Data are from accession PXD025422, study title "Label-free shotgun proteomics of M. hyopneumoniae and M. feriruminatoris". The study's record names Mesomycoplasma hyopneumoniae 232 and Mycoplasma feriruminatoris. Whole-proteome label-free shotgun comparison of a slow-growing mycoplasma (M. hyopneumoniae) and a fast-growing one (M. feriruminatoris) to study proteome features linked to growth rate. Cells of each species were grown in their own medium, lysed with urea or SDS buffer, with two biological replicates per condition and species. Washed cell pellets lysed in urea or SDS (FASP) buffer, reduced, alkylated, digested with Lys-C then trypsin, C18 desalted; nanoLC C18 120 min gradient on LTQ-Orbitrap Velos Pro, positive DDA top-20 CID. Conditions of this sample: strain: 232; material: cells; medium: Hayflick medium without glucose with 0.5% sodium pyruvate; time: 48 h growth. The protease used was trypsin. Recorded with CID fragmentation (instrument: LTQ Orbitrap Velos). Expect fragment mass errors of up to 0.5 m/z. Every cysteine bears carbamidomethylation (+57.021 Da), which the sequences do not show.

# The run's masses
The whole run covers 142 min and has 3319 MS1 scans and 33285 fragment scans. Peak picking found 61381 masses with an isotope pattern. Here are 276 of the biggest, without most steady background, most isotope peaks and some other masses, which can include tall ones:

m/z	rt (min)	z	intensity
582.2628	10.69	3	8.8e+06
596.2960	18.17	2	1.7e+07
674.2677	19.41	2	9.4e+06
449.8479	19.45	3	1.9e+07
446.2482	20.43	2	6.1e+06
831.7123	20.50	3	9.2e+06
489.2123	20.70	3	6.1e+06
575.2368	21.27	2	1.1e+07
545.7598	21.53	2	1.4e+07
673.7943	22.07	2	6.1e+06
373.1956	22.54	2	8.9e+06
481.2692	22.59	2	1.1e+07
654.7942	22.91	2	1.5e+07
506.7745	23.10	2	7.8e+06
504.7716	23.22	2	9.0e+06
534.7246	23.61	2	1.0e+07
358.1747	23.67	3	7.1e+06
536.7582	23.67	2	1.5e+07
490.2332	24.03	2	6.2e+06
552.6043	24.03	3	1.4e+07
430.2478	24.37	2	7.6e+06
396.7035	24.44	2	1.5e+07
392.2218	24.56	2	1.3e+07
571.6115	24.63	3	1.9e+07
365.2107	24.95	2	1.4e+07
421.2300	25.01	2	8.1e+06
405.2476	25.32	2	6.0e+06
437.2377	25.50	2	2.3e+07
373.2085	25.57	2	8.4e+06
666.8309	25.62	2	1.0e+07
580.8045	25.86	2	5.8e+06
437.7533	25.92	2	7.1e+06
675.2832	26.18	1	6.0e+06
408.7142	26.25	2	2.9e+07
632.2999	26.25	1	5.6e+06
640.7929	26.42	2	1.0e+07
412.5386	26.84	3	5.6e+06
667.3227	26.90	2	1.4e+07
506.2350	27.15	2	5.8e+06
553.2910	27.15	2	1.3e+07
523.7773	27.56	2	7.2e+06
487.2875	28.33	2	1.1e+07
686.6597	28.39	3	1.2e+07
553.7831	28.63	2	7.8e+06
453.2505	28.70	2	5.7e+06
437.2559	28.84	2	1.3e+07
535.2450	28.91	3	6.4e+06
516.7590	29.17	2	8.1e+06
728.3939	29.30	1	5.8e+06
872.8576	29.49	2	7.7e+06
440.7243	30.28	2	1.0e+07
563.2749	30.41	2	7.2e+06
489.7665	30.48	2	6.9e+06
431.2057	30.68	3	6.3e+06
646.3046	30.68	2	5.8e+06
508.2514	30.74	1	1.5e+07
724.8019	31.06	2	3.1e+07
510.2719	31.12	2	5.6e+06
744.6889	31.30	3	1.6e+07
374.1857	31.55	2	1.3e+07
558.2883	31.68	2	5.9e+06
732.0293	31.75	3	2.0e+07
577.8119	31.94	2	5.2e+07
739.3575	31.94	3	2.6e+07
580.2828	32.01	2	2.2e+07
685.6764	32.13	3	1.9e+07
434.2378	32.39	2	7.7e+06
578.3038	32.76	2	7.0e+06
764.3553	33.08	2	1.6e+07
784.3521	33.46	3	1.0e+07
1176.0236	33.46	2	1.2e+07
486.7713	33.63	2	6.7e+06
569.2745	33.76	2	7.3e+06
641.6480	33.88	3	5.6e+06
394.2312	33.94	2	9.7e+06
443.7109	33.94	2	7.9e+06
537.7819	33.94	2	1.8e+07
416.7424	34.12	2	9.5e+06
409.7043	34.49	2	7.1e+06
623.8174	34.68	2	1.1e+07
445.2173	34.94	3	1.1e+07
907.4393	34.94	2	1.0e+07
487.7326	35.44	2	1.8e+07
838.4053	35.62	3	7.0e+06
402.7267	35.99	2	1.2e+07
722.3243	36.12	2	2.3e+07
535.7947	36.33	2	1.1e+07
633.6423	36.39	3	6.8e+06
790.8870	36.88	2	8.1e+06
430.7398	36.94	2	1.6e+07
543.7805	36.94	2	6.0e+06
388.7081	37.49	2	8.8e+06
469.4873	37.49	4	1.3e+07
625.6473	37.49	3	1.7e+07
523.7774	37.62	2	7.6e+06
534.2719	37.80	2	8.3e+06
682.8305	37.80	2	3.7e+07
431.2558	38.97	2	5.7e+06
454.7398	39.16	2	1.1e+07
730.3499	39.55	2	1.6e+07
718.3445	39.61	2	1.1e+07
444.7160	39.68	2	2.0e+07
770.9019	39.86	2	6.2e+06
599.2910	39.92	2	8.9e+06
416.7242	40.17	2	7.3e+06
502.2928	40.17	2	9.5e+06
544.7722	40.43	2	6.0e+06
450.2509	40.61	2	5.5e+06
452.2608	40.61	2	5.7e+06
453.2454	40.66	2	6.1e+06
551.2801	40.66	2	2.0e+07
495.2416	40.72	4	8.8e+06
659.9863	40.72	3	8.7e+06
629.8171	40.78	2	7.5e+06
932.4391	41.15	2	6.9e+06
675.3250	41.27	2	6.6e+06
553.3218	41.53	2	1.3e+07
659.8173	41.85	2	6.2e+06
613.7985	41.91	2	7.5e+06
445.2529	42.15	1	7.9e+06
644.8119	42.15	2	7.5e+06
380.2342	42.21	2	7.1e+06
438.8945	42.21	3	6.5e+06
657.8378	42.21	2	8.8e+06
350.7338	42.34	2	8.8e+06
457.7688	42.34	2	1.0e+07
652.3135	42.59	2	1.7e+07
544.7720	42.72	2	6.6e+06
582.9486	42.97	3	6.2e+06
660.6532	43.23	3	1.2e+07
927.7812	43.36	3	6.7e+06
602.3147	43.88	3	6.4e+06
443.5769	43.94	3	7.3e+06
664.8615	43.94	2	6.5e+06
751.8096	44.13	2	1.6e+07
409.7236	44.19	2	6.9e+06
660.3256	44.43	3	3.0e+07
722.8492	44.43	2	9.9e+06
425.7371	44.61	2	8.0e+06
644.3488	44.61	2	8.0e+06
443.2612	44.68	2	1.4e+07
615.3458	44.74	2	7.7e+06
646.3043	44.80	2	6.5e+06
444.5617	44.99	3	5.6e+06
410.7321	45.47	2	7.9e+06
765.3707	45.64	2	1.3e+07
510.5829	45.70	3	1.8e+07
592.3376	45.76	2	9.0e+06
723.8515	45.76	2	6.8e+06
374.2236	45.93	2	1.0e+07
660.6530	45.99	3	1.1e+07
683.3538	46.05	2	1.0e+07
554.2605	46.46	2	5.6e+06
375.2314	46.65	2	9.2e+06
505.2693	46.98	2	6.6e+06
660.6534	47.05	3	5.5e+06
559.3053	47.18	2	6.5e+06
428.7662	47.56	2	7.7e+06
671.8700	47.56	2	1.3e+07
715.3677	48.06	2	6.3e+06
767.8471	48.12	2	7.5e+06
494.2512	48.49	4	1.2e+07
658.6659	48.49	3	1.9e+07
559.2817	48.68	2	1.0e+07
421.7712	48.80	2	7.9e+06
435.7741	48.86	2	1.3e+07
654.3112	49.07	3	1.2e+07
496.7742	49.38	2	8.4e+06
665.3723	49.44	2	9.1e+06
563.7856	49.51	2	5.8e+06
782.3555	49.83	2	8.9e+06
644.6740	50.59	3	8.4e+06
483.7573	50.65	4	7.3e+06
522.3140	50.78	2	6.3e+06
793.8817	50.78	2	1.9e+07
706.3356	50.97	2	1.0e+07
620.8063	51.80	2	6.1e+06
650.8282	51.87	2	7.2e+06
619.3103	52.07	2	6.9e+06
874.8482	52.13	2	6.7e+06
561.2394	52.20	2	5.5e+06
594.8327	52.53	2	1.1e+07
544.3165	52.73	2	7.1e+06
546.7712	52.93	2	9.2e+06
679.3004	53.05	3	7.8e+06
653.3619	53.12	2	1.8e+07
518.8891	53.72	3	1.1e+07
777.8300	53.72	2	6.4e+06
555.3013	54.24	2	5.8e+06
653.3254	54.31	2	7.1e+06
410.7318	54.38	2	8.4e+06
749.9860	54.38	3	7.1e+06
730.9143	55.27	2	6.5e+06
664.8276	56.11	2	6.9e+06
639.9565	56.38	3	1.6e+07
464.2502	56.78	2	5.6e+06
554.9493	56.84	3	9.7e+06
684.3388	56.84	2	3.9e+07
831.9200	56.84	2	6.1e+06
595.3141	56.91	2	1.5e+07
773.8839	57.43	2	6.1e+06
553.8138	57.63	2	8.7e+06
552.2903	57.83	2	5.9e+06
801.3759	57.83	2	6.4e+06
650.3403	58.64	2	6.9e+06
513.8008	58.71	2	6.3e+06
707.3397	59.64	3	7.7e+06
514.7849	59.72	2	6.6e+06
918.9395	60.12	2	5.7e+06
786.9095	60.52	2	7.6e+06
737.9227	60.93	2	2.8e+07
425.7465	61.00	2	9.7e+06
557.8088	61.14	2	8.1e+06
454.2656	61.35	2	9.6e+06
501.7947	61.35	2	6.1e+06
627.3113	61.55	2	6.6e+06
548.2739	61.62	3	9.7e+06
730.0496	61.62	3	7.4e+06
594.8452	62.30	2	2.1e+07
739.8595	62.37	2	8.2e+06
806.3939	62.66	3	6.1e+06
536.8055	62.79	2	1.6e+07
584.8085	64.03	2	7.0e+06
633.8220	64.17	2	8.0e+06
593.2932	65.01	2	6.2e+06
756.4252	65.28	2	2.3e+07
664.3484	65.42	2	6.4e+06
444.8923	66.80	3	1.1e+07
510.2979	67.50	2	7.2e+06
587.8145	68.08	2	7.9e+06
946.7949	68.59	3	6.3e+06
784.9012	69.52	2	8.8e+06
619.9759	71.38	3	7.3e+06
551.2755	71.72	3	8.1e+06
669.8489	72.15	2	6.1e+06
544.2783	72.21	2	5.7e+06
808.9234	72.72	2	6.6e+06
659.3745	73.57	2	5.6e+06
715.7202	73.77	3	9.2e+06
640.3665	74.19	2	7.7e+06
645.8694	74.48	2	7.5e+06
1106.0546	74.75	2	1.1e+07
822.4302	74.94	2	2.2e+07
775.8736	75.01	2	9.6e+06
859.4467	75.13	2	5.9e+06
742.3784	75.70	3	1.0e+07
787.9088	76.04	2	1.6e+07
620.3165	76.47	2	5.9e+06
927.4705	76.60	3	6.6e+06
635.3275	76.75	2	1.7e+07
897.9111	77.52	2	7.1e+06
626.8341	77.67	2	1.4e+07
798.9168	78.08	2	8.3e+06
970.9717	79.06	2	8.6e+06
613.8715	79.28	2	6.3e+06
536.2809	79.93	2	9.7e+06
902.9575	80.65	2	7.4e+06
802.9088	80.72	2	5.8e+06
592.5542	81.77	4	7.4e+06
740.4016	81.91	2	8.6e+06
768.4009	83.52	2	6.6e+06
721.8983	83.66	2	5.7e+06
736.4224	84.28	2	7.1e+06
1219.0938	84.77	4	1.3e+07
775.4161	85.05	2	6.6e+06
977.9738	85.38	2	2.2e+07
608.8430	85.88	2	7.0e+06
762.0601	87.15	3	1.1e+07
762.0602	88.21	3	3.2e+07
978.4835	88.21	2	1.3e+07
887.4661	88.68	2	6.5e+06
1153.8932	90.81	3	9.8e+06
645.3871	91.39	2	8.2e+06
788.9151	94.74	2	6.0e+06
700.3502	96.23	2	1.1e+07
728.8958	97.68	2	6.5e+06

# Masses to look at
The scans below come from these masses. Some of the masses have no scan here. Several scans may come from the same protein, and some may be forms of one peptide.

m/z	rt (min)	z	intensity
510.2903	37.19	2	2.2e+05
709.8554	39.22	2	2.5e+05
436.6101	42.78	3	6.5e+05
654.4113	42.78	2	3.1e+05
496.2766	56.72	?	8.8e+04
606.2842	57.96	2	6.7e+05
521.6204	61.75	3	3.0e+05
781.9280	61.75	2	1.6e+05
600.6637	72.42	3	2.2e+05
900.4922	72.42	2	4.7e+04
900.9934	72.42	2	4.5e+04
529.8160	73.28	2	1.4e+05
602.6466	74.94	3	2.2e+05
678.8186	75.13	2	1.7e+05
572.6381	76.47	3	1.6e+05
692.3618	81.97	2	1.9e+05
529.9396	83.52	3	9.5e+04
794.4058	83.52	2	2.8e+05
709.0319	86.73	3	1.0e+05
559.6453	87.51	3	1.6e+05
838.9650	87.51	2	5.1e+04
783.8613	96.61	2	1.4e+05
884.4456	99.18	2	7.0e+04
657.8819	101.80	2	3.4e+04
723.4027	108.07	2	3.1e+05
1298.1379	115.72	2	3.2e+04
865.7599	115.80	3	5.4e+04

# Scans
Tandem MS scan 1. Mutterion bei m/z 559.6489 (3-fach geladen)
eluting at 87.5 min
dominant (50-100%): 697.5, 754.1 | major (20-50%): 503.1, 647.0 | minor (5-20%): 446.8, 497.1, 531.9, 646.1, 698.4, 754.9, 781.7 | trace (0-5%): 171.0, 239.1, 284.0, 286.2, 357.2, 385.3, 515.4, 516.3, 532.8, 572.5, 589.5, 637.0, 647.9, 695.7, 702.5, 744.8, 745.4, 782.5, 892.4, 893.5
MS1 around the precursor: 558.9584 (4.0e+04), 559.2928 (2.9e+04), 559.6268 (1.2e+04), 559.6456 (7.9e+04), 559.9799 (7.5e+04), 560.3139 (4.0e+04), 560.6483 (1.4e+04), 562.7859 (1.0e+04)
Candidates:
#1 GLITDDERYVLAIAK, strong
Peak annotations:
284.0: b3
503.1: y13(3+)
515.4: y5
516.3: y5+i
531.9: y9(2+)
589.5: y10(2+)
647.0: y11(2+)
697.5: y12(2+)
754.1: y13(2+)

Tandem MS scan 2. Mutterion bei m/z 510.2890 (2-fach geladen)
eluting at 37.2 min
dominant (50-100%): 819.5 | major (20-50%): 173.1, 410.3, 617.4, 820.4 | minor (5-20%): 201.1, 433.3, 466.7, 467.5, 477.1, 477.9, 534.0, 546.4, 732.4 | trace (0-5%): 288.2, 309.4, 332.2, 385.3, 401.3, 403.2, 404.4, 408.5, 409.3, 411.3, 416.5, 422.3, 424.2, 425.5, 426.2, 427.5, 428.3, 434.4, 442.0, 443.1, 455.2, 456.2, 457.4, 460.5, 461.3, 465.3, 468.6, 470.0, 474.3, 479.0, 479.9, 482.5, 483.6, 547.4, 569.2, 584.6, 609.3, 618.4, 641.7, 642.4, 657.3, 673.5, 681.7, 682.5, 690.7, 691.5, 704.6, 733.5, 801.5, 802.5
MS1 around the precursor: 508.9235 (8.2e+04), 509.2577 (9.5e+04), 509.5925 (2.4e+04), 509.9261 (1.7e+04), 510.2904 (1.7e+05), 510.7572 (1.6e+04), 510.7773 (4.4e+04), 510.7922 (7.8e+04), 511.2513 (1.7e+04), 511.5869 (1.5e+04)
Candidates:
#1 SISDALTGKK, very strong
Peak annotations:
173.1: a2
201.1: b2
288.2: b3
332.2: y3
385.3: b4-H2O
403.2: b4
410.3: y8(2+)
433.3: y4
434.4: y4+i
456.2: b5-H2O
466.7: y9(2+)
474.3: b5
546.4: y5
547.4: y5+i
617.4: y6
618.4: y6+i
732.4: y7
733.5: y7+i
801.5: y8-H2O
819.5: y8
820.4: y8+i

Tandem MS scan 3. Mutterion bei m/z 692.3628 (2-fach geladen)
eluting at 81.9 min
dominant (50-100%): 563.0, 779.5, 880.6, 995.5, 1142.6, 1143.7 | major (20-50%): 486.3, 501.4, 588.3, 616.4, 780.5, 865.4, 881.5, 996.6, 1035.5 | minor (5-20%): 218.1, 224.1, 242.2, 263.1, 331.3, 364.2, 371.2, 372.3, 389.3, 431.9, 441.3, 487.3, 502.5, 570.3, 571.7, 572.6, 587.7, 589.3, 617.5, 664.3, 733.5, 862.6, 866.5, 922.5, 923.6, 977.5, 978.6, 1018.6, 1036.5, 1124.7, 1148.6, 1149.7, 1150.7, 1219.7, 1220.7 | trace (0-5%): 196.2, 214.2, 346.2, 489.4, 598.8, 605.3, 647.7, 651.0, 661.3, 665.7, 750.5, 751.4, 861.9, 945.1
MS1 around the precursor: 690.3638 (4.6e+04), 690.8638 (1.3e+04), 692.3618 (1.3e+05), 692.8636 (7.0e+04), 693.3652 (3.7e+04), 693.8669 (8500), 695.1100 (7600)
Candidates:
#1 QIFDTYDGLLAK, very strong
Peak annotations:
214.2: a2
218.1: y2
224.1: b2-H2O
242.2: b2
331.3: y3
371.2: b3-H2O
389.3: b3
486.3: b4-H2O
501.4: y5
502.5: y5+i
563.0: y10-H2O(2+)
588.3: b5-NH3
589.3: b5-NH3+i
605.3: b5
616.4: y6
617.5: y6+i
750.5: b6-H2O
779.5: y7
780.5: y7+i
862.6: y8-H2O
865.4: b7-H2O
866.5: b7-H2O+i
880.6: y8
881.5: y8+i
922.5: b8-H2O
977.5: y9-H2O
995.5: y9
996.6: y9+i
1035.5: b9-H2O
1124.7: y10-H2O
1142.6: y10
1143.7: y10+i
1148.6: b10-H2O
1149.7: b10-H2O+i
1219.7: b11-H2O

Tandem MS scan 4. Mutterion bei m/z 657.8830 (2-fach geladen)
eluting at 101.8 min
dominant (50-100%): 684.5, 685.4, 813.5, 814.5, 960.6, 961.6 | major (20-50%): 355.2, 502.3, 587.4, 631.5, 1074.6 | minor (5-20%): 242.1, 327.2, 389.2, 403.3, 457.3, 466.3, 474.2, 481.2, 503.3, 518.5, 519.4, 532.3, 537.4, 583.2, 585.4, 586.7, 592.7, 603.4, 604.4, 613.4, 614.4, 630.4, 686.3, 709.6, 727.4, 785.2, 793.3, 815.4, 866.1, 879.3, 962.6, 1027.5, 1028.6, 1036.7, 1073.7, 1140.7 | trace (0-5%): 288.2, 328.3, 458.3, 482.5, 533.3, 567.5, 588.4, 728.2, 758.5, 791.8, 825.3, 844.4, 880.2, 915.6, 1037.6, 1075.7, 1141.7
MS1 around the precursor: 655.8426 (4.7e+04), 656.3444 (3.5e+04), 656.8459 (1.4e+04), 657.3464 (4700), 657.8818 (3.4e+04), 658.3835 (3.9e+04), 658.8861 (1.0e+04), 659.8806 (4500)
Candidates:
#1 AAVLFEPWIIR, very strong
Peak annotations:
242.1: b3
288.2: y2
327.2: a4
355.2: b4
502.3: b5
537.4: y8(2+)
587.4: y4
588.4: y4+i
603.4: a6
613.4: b6-H2O
631.5: b6
684.5: y5
813.5: y6
814.5: y6+i
960.6: y7
1027.5: b9
1028.6: b9+i
1073.7: y8
1140.7: b10
1141.7: b10+i

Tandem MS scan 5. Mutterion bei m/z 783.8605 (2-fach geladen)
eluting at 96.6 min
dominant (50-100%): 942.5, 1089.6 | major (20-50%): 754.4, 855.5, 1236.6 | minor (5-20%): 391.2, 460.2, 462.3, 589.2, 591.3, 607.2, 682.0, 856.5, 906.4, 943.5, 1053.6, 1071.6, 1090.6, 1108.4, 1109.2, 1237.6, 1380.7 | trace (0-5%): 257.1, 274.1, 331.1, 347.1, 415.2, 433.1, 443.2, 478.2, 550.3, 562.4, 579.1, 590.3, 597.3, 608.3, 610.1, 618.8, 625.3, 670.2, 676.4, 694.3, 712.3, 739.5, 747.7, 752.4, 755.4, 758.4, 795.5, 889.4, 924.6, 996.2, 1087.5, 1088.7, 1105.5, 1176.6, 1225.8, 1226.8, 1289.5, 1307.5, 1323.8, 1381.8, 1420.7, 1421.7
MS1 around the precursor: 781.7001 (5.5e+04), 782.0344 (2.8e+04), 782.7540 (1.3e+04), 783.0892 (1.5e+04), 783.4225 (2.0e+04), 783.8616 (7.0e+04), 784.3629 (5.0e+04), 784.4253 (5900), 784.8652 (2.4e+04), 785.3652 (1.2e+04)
Candidates:
#1 GEGSFFSTYEAMLK, very strong
Peak annotations:
331.1: b4
391.2: y3
460.2: b5-H2O
462.3: y4
478.2: b5
591.3: y5
597.3: a6
607.2: b6-H2O
618.8: y10(2+)
625.3: b6
694.3: b7-H2O
712.3: b7
754.4: y6
855.5: y7
856.5: y7+i
924.6: y8-H2O
942.5: y8
943.5: y8+i
1071.6: y9-H2O
1087.5: b10-H2O
1089.6: y9
1090.6: y9+i
1105.5: b10
1176.6: b11
1236.6: y10
1237.6: y10+i
1289.5: b12-H2O
1307.5: b12
1323.8: y11
1380.7: y12
1381.8: y12+i
1420.7: b13
1421.7: b13+i

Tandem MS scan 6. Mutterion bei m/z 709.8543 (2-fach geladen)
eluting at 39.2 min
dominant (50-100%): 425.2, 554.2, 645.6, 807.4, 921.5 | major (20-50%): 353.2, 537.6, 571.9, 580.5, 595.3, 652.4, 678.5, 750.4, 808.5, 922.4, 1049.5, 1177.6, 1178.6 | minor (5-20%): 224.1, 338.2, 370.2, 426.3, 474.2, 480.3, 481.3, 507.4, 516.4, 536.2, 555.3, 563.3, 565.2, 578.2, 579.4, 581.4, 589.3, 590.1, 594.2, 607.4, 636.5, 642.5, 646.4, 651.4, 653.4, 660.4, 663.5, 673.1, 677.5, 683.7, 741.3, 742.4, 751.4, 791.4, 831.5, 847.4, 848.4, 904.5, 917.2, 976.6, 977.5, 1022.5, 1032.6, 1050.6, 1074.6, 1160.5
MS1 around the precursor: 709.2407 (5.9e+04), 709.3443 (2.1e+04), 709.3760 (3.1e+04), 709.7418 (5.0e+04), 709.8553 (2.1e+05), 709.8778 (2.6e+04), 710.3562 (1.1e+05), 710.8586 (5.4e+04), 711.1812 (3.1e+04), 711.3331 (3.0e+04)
Candidates:
#1 QLQQNGPVESYR, very strong
Peak annotations:
224.1: b2-H2O
338.2: y2
353.2: b3-NH3
370.2: b3
425.2: y3
426.3: y3+i
480.3: b4-H2O
481.3: b4-NH3
536.2: y4-H2O
554.2: y4
555.3: y4+i
589.3: y10(2+)
594.2: b5-H2O
595.3: b5-NH3
651.4: b6-H2O
750.4: y6
751.4: y6+i
807.4: y7
808.5: y7+i
847.4: b8-H2O
848.4: b8-NH3
921.5: y8
922.4: y8+i
976.6: b9-H2O
1049.5: y9
1050.6: y9+i
1160.5: y10-NH3
1177.6: y10
1178.6: y10+i

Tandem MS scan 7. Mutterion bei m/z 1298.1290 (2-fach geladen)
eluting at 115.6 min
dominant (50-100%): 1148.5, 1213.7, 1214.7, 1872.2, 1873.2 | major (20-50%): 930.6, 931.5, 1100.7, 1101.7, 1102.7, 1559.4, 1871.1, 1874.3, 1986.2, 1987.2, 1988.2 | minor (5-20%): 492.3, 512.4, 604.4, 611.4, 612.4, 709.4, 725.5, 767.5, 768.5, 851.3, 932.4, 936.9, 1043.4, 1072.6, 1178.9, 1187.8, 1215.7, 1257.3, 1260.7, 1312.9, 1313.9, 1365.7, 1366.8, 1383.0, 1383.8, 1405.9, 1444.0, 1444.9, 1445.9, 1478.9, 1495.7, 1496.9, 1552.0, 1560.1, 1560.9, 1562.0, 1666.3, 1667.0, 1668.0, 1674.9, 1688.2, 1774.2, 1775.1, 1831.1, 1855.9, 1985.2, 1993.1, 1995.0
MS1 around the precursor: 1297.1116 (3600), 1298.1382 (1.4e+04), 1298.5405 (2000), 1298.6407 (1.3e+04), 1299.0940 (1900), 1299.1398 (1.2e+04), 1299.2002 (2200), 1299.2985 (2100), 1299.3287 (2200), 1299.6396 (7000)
Candidates:
#1 DGEPIVNPSQDMVLGLYYLSQEK, strong
Peak annotations:
512.4: b5
604.4: y5
611.4: b6
725.5: b7
767.5: y6
768.5: y6+i
930.6: y7
1100.7: y9
1213.7: y10
1214.7: y10+i
1312.9: y11
1313.9: y11+i
1365.7: b13-NH3
1366.8: b13-NH3+i
1444.0: y12
1495.7: b14
1871.1: y16
1985.2: y17

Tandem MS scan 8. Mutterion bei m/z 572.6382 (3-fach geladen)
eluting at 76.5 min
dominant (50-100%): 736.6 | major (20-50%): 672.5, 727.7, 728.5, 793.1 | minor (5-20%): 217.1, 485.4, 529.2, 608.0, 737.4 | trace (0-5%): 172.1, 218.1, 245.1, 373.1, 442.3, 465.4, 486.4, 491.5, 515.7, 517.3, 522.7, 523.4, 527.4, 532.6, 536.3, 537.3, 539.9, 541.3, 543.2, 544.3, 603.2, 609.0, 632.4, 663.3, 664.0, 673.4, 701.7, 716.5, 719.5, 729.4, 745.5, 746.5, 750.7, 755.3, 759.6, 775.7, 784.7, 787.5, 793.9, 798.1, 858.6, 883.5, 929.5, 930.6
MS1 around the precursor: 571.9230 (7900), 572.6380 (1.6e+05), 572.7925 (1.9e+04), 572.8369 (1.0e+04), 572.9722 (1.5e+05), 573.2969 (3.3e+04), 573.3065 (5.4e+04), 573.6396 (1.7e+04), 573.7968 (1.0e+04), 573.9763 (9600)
Candidates:
#1 MLQEAVDALIDNQKK, very strong
Peak annotations:
217.1: a2
245.1: b2
373.1: b3
465.4: y8(2+)
485.4: y13-H2O(3+) or b4-NH3
491.5: y13(3+)
517.3: y4
522.7: y9(2+)
529.2: y14(3+)
608.0: y11(2+)
632.4: y5
672.5: y12(2+)
736.6: y13(2+)
745.5: y6
746.5: y6+i
787.5: b7
793.1: y14(2+)

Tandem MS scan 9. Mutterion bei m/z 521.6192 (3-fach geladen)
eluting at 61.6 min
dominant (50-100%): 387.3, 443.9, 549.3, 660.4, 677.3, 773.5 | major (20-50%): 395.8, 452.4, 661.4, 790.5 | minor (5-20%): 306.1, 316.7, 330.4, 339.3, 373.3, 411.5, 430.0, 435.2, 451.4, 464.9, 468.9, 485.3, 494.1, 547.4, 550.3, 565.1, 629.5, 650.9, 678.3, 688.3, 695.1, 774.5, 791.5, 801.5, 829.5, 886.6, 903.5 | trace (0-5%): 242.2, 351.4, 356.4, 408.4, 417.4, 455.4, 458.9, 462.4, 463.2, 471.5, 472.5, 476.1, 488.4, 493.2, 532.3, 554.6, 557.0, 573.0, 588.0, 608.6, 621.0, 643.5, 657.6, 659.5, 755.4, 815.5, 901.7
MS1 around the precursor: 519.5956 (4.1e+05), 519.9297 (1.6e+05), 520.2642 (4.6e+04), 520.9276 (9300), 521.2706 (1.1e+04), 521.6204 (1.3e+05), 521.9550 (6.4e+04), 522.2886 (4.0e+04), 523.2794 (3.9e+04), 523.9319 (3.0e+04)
Candidates:
#1 AAHAPVIIIQNEMR, very strong
Peak annotations:
306.1: y2
351.4: b4
387.3: b8(2+)
395.8: y6(2+)
435.2: y3
443.9: b9(2+)
452.4: y7(2+)
547.4: b6
549.3: y4
550.3: y4+i
565.1: b11(2+)
629.5: b12(2+)
660.4: b7
661.4: b7+i
677.3: y5
678.3: y5+i
695.1: b13(2+)
773.5: b8
774.5: b8+i
790.5: y6
791.5: y6+i
886.6: b9
903.5: y7

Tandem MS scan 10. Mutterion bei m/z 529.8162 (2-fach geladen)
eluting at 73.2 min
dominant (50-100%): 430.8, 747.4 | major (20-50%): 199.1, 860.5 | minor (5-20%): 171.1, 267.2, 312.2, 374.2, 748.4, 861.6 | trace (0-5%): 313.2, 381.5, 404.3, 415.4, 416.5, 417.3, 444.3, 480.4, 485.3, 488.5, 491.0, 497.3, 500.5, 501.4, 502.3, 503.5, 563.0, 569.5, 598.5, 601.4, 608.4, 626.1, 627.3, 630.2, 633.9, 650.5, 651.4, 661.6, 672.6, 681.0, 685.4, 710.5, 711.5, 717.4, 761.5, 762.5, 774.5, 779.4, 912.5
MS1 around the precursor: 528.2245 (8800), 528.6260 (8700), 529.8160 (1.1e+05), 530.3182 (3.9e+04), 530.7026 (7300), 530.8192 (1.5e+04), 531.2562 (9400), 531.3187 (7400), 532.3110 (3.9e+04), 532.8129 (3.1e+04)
Candidates:
#1 VVLPFEQVK, very strong
Peak annotations:
171.1: a2
199.1: b2
312.2: b3
374.2: y3
430.8: y7(2+)
485.3: y4-H2O
650.5: y5
651.4: y5+i
747.4: y6
748.4: y6+i
860.5: y7
861.6: y7+i

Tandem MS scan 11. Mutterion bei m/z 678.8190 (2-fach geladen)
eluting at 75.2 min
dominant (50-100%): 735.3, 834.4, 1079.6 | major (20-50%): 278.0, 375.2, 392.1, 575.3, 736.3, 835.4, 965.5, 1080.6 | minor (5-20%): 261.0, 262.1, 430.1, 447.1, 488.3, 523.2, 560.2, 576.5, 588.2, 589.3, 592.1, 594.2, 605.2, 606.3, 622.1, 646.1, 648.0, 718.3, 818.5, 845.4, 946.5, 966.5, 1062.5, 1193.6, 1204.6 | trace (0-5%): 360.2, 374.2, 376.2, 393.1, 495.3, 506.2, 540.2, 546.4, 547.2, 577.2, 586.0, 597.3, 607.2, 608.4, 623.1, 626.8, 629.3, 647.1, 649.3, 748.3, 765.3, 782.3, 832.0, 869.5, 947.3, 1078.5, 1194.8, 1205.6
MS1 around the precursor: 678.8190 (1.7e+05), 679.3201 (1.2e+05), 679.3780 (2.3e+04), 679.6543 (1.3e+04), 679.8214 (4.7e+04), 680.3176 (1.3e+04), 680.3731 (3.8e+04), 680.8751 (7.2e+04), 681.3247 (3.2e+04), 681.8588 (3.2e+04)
Candidates:
#1 YNNMVCSILDK, very strong
Peak annotations:
261.0: b2-NH3
262.1: y2
278.0: b2
374.2: b3-H2O
375.2: y3
376.2: y3+i
392.1: b3
393.1: b3+i
488.3: y4
506.2: b4-NH3
523.2: b4
540.2: y9(2+)
575.3: y5
597.3: y10(2+)
605.2: b5-NH3
606.3: b5-NH3+i
622.1: b5
623.1: b5+i
718.3: y6-NH3
735.3: y6
736.3: y6+i
765.3: b6-NH3
782.3: b6
834.4: y7
835.4: y7+i
965.5: y8
966.5: y8+i
1062.5: y9-NH3
1078.5: b9-NH3
1079.6: y9
1080.6: y9+i

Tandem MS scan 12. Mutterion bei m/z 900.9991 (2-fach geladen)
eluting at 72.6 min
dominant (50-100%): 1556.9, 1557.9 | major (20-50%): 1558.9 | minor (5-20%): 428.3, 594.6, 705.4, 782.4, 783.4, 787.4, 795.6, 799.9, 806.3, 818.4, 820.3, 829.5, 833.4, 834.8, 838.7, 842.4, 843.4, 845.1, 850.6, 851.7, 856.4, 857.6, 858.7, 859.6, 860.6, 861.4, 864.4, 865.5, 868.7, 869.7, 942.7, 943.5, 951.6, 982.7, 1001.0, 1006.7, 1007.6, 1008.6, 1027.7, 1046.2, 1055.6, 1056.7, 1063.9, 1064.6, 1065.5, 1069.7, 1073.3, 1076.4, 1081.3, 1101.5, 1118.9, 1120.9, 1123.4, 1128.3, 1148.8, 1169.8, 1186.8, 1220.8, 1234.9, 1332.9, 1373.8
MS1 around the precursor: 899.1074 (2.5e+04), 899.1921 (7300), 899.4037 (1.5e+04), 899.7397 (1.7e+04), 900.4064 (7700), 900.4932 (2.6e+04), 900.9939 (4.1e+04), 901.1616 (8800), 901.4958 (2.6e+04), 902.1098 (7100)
Candidates:
#1 RLQVINAFINSGQDPK picked at isotope +1, very weak
Peak annotations:
795.6: b7
942.7: b8
1055.6: b9
1056.7: b9+i
1076.4: y10
1169.8: b10
1556.9: b14
1557.9: b14+i

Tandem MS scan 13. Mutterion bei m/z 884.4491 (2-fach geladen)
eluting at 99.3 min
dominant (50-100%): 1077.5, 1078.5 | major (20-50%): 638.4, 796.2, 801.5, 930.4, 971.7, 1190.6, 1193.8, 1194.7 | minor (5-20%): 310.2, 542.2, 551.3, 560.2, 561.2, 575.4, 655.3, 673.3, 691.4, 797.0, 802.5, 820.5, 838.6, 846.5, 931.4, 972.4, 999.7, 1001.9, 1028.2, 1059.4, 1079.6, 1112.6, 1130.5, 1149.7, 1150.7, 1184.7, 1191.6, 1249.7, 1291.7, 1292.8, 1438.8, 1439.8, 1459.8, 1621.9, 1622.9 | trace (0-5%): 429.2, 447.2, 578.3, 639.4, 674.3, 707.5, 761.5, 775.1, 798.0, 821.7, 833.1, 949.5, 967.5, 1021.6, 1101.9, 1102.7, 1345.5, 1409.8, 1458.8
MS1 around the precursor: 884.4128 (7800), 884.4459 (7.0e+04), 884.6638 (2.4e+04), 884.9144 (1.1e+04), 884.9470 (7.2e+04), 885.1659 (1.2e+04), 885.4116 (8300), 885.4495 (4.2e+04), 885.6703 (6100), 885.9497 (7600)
Candidates:
#1 LSEFTIFEYSQLYK, very strong
Peak annotations:
310.2: y2
551.3: y4
560.2: b5-H2O
561.2: b5-H2O+i
578.3: b5
638.4: y5
639.4: y5+i
673.3: b6-H2O
691.4: b6
801.5: y6
802.5: y6+i
820.5: b7-H2O
821.7: b7-H2O+i
838.6: b7
930.4: y7
931.4: y7+i
949.5: b8-H2O
967.5: b8
1059.4: y8-H2O
1077.5: y8
1078.5: y8+i
1112.6: b9-H2O
1130.5: b9
1190.6: y9
1191.6: y9+i
1291.7: y10
1292.8: y10+i
1438.8: y11
1458.8: b12
1621.9: b13
1622.9: b13+i

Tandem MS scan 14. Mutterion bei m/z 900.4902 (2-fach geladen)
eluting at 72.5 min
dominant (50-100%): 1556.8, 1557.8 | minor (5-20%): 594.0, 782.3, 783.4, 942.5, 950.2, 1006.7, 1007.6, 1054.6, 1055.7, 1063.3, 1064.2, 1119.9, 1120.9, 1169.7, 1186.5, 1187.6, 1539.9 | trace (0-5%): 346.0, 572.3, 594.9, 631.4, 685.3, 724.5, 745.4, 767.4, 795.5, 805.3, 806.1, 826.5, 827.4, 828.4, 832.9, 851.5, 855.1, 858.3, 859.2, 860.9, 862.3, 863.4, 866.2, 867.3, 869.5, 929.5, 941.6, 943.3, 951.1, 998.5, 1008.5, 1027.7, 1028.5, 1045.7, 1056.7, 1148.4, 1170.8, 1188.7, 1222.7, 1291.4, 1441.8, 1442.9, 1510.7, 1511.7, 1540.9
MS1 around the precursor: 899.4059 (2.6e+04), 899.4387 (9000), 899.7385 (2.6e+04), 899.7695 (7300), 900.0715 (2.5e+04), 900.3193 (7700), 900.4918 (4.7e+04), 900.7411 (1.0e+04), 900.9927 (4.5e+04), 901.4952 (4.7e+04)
Candidates:
#1 RLQVINAFINSGQDPK, very strong
Peak annotations:
631.4: y6
724.5: b6
745.4: y7
767.4: a7
795.5: b7
942.5: b8
943.3: b8+i
1055.7: b9
1056.7: b9+i
1169.7: b10
1170.8: b10+i
1441.8: b13
1442.9: b13+i
1539.9: b14-NH3
1540.9: b14-NH3+i
1556.8: b14
1557.8: b14+i

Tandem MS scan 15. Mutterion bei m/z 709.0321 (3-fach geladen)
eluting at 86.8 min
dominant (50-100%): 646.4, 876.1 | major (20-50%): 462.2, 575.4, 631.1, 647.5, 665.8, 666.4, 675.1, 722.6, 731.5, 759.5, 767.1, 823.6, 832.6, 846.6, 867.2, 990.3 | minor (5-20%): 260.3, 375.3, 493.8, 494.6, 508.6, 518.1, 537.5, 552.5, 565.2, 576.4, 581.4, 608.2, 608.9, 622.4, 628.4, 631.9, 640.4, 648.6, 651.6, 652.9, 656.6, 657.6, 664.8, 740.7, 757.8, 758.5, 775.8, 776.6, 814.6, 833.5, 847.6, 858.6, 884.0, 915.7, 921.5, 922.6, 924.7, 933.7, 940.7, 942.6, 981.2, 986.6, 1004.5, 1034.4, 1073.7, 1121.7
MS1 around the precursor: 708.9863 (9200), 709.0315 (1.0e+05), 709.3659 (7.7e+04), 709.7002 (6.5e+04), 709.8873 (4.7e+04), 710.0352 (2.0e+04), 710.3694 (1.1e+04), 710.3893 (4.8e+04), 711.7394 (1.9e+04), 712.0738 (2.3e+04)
Candidates:
#1 DLGFHYSTLSGTSIAISDIK, very strong
Peak annotations:
260.3: y2
375.3: y3
462.2: y4
518.1: b9(2+)
537.5: y11-H2O(2+)
552.5: b10-H2O(2+)
575.4: y5
576.4: y5+i
628.4: y6-H2O
640.4: b12(2+)
646.4: y6
647.5: y6+i
675.1: b13-H2O(2+)
731.5: b14-H2O(2+)
740.7: b14(2+)
759.5: y7
767.1: b15-H2O(2+)
775.8: b15(2+)
823.6: b16-H2O(2+)
832.6: b16(2+)
846.6: y8
847.6: y8+i
867.2: b17-H2O(2+)
876.1: b17(2+)
921.5: b8
922.6: b8+i
924.7: b18-H2O(2+)
933.7: b18(2+)
981.2: b19-H2O(2+)
986.6: y10-H2O
990.3: b19(2+)
1004.5: y10
1034.4: b9
1121.7: b10

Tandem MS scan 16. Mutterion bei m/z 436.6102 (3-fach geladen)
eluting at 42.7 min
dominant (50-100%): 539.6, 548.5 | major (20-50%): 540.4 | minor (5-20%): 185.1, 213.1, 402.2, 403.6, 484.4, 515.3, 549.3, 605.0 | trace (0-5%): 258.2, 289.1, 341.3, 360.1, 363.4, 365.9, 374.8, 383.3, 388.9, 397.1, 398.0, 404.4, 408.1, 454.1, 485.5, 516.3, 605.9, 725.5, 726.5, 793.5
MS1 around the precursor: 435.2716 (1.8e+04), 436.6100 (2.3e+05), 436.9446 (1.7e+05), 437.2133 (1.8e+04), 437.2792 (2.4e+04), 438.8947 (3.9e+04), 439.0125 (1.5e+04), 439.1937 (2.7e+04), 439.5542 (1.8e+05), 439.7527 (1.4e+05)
Candidates:
#1 VIQNKPIILNR, very strong
Peak annotations:
185.1: a2
213.1: b2
363.4: y6(2+)
365.9: y9(3+)
397.1: b7(2+)
402.2: y3
403.6: y10(3+)
454.1: b8(2+)
484.4: y8(2+)
515.3: y4
516.3: y4+i
548.5: y9(2+)
605.0: y10(2+)
725.5: y6
726.5: y6+i
793.5: b7

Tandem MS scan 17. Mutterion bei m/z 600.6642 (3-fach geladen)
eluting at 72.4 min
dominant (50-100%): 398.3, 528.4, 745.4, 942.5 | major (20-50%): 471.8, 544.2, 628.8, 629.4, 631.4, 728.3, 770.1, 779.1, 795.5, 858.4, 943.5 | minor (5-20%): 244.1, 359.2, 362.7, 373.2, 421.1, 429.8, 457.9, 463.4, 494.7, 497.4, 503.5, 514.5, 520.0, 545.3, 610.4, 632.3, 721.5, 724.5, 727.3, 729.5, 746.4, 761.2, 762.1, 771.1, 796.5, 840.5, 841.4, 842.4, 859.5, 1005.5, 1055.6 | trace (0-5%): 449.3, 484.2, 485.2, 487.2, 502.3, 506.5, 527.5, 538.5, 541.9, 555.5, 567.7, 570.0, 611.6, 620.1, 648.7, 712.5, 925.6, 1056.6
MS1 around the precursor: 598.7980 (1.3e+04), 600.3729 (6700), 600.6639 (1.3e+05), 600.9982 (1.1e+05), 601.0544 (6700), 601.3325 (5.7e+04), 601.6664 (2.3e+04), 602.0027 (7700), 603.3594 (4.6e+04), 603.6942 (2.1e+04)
The same neutral mass as scan 14, at another charge and at about the same time. Shared peaks include that scan's b6, b7, b8, b9, y6 and y7.
Candidates:
#1 RLQVINAFINSGQDPK, very strong
Peak annotations:
244.1: y2
359.2: y3
362.7: b6(2+)
373.2: y7(2+)
398.3: b3
429.8: y8(2+)
471.8: b8(2+)
487.2: y4
497.4: b4
503.5: y9(2+)
528.4: b9(2+)
544.2: y5
545.3: y5+i
610.4: b5
611.6: b5+i
628.8: b11(2+)
631.4: y6
632.3: y6+i
721.5: b13(2+)
724.5: b6
727.3: y7-H2O
728.3: y7-NH3
729.5: y7-NH3+i
745.4: y7
746.4: y7+i
770.1: b14-H2O(2+)
779.1: b14(2+)
795.5: b7
796.5: b7+i
841.4: y8-NH3
842.4: y8-NH3+i
858.4: y8
859.5: y8+i
942.5: b8
943.5: b8+i
1005.5: y9
1055.6: b9
1056.6: b9+i

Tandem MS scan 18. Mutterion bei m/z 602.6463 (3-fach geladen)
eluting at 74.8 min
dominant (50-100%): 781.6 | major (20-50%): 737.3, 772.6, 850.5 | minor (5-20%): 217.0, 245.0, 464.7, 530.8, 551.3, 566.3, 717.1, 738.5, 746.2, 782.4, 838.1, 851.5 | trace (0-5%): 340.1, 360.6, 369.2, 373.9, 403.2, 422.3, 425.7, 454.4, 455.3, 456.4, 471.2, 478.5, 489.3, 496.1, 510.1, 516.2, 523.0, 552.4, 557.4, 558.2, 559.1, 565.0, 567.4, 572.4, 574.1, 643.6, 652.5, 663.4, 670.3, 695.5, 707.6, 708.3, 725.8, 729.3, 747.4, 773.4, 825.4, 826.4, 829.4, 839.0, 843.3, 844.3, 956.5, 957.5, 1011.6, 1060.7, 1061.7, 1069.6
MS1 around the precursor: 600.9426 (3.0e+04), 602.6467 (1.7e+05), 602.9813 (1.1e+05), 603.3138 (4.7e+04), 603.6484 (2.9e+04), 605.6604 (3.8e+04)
Candidates:
#1 MIEEENPIIWPHVAK, very strong
Peak annotations:
217.0: a2
245.0: b2
425.7: y7(2+)
454.4: y4
530.8: y9(2+)
551.3: y5
552.4: y5+i
652.5: y11(2+)
717.1: y12(2+)
737.3: y6
738.5: y6+i
746.2: b6
747.4: b6+i
772.6: y13-H2O(2+)
781.6: y13(2+)
838.1: y14(2+)
843.3: b7
844.3: b7+i
850.5: y7
851.5: y7+i
956.5: b8
957.5: b8+i
1060.7: y9
1061.7: y9+i

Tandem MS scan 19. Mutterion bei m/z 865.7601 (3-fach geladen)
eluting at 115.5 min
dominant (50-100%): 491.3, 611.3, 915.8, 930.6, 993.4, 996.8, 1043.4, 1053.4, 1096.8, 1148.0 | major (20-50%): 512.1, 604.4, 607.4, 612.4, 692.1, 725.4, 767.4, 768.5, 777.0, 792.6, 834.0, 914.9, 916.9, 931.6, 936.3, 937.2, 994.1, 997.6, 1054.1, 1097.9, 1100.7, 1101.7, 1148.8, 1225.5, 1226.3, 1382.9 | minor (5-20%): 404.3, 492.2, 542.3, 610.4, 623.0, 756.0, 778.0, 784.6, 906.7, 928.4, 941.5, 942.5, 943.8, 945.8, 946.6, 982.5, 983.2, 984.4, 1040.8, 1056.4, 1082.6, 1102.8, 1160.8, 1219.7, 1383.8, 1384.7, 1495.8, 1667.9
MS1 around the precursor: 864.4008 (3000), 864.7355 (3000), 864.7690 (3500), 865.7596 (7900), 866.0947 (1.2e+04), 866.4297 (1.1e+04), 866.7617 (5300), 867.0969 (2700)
The same neutral mass as scan 7, at another charge and at about the same time. The peaks in common include scan 7's b5, b6, b7, b14, y5, y6, y7 and y9.
Candidates:
#1 DGEPIVNPSQDMVLGLYYLSQEK, very strong
Peak annotations:
404.3: y3
491.3: y4
492.2: y4+i
512.1: b5
604.4: y5
607.4: y10(2+)
611.3: b6
612.4: b6+i
692.1: b13(2+)
725.4: b7
767.4: y6
777.0: b15(2+)
914.9: b17(2+)
930.6: y7
931.6: y7+i
936.3: y16(2+)
993.4: y17(2+)
996.8: b18(2+)
1043.4: y8
1053.4: b19(2+)
1082.6: y9-H2O
1096.8: b20(2+)
1100.7: y9
1101.7: y9+i
1148.0: y20(2+)
1160.8: b21(2+)
1225.5: b22(2+)
1495.8: b14

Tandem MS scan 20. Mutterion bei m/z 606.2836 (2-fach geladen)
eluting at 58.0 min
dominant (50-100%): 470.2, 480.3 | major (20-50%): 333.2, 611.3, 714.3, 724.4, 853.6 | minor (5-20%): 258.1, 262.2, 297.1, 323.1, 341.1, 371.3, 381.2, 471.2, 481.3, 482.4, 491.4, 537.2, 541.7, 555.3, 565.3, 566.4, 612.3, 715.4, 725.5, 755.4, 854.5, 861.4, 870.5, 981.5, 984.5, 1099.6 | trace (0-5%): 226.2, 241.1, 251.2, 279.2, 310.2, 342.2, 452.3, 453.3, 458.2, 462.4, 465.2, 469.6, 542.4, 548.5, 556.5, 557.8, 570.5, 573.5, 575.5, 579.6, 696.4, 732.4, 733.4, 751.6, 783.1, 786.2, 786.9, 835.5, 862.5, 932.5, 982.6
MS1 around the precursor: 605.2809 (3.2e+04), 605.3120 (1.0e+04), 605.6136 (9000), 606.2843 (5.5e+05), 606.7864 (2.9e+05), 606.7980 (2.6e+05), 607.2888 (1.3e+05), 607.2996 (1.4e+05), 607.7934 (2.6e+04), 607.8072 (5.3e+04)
Candidates:
#1 ETQELMFADK, very strong
Peak annotations:
262.2: y2
333.2: y3
341.1: b3-H2O
470.2: b4-H2O
480.3: y4
481.3: y4+i
482.4: y8-H2O(2+)
491.4: y8(2+)
611.3: y5
612.3: y5+i
714.3: b6-H2O
724.4: y6
725.5: y6+i
732.4: b6
835.5: y7-H2O
853.6: y7
854.5: y7+i
861.4: b7-H2O
932.5: b8-H2O
981.5: y8
982.6: y8+i

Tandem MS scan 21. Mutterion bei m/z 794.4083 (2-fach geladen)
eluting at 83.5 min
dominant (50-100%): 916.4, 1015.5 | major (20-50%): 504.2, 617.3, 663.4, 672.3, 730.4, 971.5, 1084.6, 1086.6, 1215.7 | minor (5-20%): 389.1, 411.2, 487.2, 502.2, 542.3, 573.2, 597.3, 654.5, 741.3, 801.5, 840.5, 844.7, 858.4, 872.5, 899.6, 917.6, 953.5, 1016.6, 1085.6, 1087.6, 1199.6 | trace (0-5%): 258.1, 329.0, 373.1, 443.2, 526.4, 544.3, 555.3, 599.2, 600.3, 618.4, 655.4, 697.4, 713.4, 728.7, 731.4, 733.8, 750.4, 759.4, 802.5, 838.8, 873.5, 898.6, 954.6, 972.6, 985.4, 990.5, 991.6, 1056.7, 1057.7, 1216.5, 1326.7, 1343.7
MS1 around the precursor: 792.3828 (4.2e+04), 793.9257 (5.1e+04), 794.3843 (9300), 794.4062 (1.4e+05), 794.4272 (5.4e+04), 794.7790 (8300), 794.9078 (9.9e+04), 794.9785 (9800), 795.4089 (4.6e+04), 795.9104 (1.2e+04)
Relative to scan 8, the neutral mass is about 128.09 Da lighter. Shared peaks include scan 8's b3. Moved by the same mass: that scan's y4 to 389.1 (y3 here), y5 to 504.2 (y4 here), y6 to 617.3 (y5 here).
Candidates:
#1 MLQEAVDALIDNQK, very strong
Peak annotations:
258.1: y2-NH3
373.1: b3
389.1: y3
487.2: y4-NH3
502.2: b4
504.2: y4
555.3: b5-H2O
573.2: b5
600.3: y5-NH3
617.3: y5
618.4: y5+i
654.5: b6-H2O
663.4: y12-H2O(2+)
672.3: b6
713.4: y6-NH3
730.4: y6
731.4: y6+i
801.5: y7
802.5: y7+i
840.5: b8-H2O
858.4: b8
916.4: y8
917.6: y8+i
953.5: b9-H2O
971.5: b9
972.6: b9+i
1015.5: y9
1016.6: y9+i
1084.6: b10
1085.6: b10+i
1086.6: y10
1087.6: y10+i
1199.6: b11
1215.7: y11
1216.5: y11+i
1326.7: y12-NH3
1343.7: y12

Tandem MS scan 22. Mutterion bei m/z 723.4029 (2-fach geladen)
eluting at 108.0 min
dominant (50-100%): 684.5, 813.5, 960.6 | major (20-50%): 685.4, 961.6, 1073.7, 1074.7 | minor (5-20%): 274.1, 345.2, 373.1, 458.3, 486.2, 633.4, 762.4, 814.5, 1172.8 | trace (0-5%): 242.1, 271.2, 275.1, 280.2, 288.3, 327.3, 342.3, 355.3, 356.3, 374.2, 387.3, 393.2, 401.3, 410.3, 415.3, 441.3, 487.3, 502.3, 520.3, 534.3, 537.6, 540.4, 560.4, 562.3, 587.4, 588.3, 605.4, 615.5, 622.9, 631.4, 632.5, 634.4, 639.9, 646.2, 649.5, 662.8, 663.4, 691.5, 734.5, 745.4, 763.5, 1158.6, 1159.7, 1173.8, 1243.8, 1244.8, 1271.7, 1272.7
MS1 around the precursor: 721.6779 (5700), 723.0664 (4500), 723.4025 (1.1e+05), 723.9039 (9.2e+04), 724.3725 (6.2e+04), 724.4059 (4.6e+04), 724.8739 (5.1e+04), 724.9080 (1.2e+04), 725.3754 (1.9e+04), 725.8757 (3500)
Compared with scan 4, this peptide measures about 131.04 Da heavier. Shared peaks include scan 4's y2, y4, y5, y6, y7 and y8. Moved by the same mass: that scan's b3 to 373.1 (b4 here), b4 to 486.2 (b5 here), b5 to 633.4 (b6 here), b6 to 762.4 (b7 here), b9 to 1158.6 (b10 here).
Candidates:
#1 MAAVLFEPWIIR, very strong
Peak annotations:
274.1: b3
288.3: y2
345.2: a4
355.3: b4-H2O
356.3: b4-H2O+i
373.1: b4
374.2: b4+i
401.3: y3
458.3: a5
486.2: b5
487.3: b5+i
587.4: y4
605.4: a6
633.4: b6
634.4: b6+i
684.5: y5
685.4: y5+i
734.5: a7
762.4: b7
763.5: b7+i
813.5: y6
814.5: y6+i
960.6: y7
961.6: y7+i
1073.7: y8
1074.7: y8+i
1158.6: b10
1159.7: b10+i
1172.8: y9
1173.8: y9+i
1243.8: y10
1244.8: y10+i
1271.7: b11
1272.7: b11+i

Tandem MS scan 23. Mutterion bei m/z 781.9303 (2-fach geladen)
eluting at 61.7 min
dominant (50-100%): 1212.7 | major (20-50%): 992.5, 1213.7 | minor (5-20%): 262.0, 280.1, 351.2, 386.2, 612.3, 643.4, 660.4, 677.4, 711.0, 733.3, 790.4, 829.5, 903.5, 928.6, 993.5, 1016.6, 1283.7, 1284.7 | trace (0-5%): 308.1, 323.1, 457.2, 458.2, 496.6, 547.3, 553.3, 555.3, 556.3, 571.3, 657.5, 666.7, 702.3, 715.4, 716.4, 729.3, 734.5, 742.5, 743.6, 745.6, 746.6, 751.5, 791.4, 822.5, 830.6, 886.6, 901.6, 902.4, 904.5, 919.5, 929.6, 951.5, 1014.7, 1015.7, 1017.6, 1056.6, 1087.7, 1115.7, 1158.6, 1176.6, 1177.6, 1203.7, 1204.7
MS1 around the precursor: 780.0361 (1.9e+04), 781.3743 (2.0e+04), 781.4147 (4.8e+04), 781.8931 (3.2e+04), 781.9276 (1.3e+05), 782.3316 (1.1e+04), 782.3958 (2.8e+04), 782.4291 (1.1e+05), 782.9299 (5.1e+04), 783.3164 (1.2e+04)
The same neutral mass as scan 9, in a different charge state and at about the same time. Recurring here: that scan's b4, b6, b7, b9, y5, y6 and y7.
Candidates:
#1 AAHAPVIIIQNEMR, very strong
Peak annotations:
262.0: b3-H2O
280.1: b3
323.1: a4
351.2: b4
547.3: b6
643.4: b7-NH3
660.4: b7
677.4: y5
711.0: y12(2+)
746.6: y13(2+)
790.4: y6
791.4: y6+i
886.6: b9
903.5: y7
904.5: y7+i
1016.6: y8
1017.6: y8+i
1115.7: y9
1212.7: y10
1213.7: y10+i
1283.7: y11
1284.7: y11+i

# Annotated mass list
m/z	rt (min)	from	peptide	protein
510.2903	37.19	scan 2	SISDALTGKK	rpoC
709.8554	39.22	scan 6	QLQQNGPVESYR	rpoC
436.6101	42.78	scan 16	VIQNKPIILNR	rpoC
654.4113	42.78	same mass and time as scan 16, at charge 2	VIQNKPIILNR	rpoC
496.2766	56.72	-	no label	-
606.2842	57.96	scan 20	ETQELMFADK	rpoC
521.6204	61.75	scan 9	AAHAPVIIIQNEMR	rpoC
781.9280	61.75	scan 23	AAHAPVIIIQNEMR	rpoC
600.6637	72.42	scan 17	RLQVINAFINSGQDPK	rpoC
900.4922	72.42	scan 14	RLQVINAFINSGQDPK	rpoC
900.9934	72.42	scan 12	RLQVINAFINSGQDPK picked at isotope +1 (only a guess)	rpoC, if the peptide is right
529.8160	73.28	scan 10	VVLPFEQVK	rpoC
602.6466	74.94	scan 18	MIEEENPIIWPHVAK	rpoC
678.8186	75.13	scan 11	YNNMVCSILDK	rpoC
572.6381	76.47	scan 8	MLQEAVDALIDNQKK	rpoC
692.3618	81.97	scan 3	QIFDTYDGLLAK	rpoC
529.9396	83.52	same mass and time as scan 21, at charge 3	MLQEAVDALIDNQK	rpoC
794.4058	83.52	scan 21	MLQEAVDALIDNQK	rpoC
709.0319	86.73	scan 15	DLGFHYSTLSGTSIAISDIK	rpoC
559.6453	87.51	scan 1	GLITDDERYVLAIAK	rpoC
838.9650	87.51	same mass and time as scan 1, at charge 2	GLITDDERYVLAIAK	rpoC
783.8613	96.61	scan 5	GEGSFFSTYEAMLK	rpoC
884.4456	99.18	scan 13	LSEFTIFEYSQLYK	rpoC
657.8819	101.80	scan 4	AAVLFEPWIIR	rpoC
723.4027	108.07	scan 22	MAAVLFEPWIIR	rpoC
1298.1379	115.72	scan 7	DGEPIVNPSQDMVLGLYYLSQEK	rpoC
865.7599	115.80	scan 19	DGEPIVNPSQDMVLGLYYLSQEK	rpoC

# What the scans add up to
- Scans 1, 2, 3, 4, 5, 6, 7, 8, 9, 10, 11, 13, 14, 15, 16, 17, 18, 19, 20, 21, 22 and 23: 19 peptides of DNA-directed RNA polymerase subunit beta' (rpoC, Q5ZZS2, Mesomycoplasma hyopneumoniae). These scans cover residues 302-317, 366-394, 409-418, 455-466, 483-508, 562-571, 578-600, 605-618, 631-639, 721-732, 773-798, 816-826, 829-848 and 874-888 of its 1412 residues. Scan 12 may belong here too.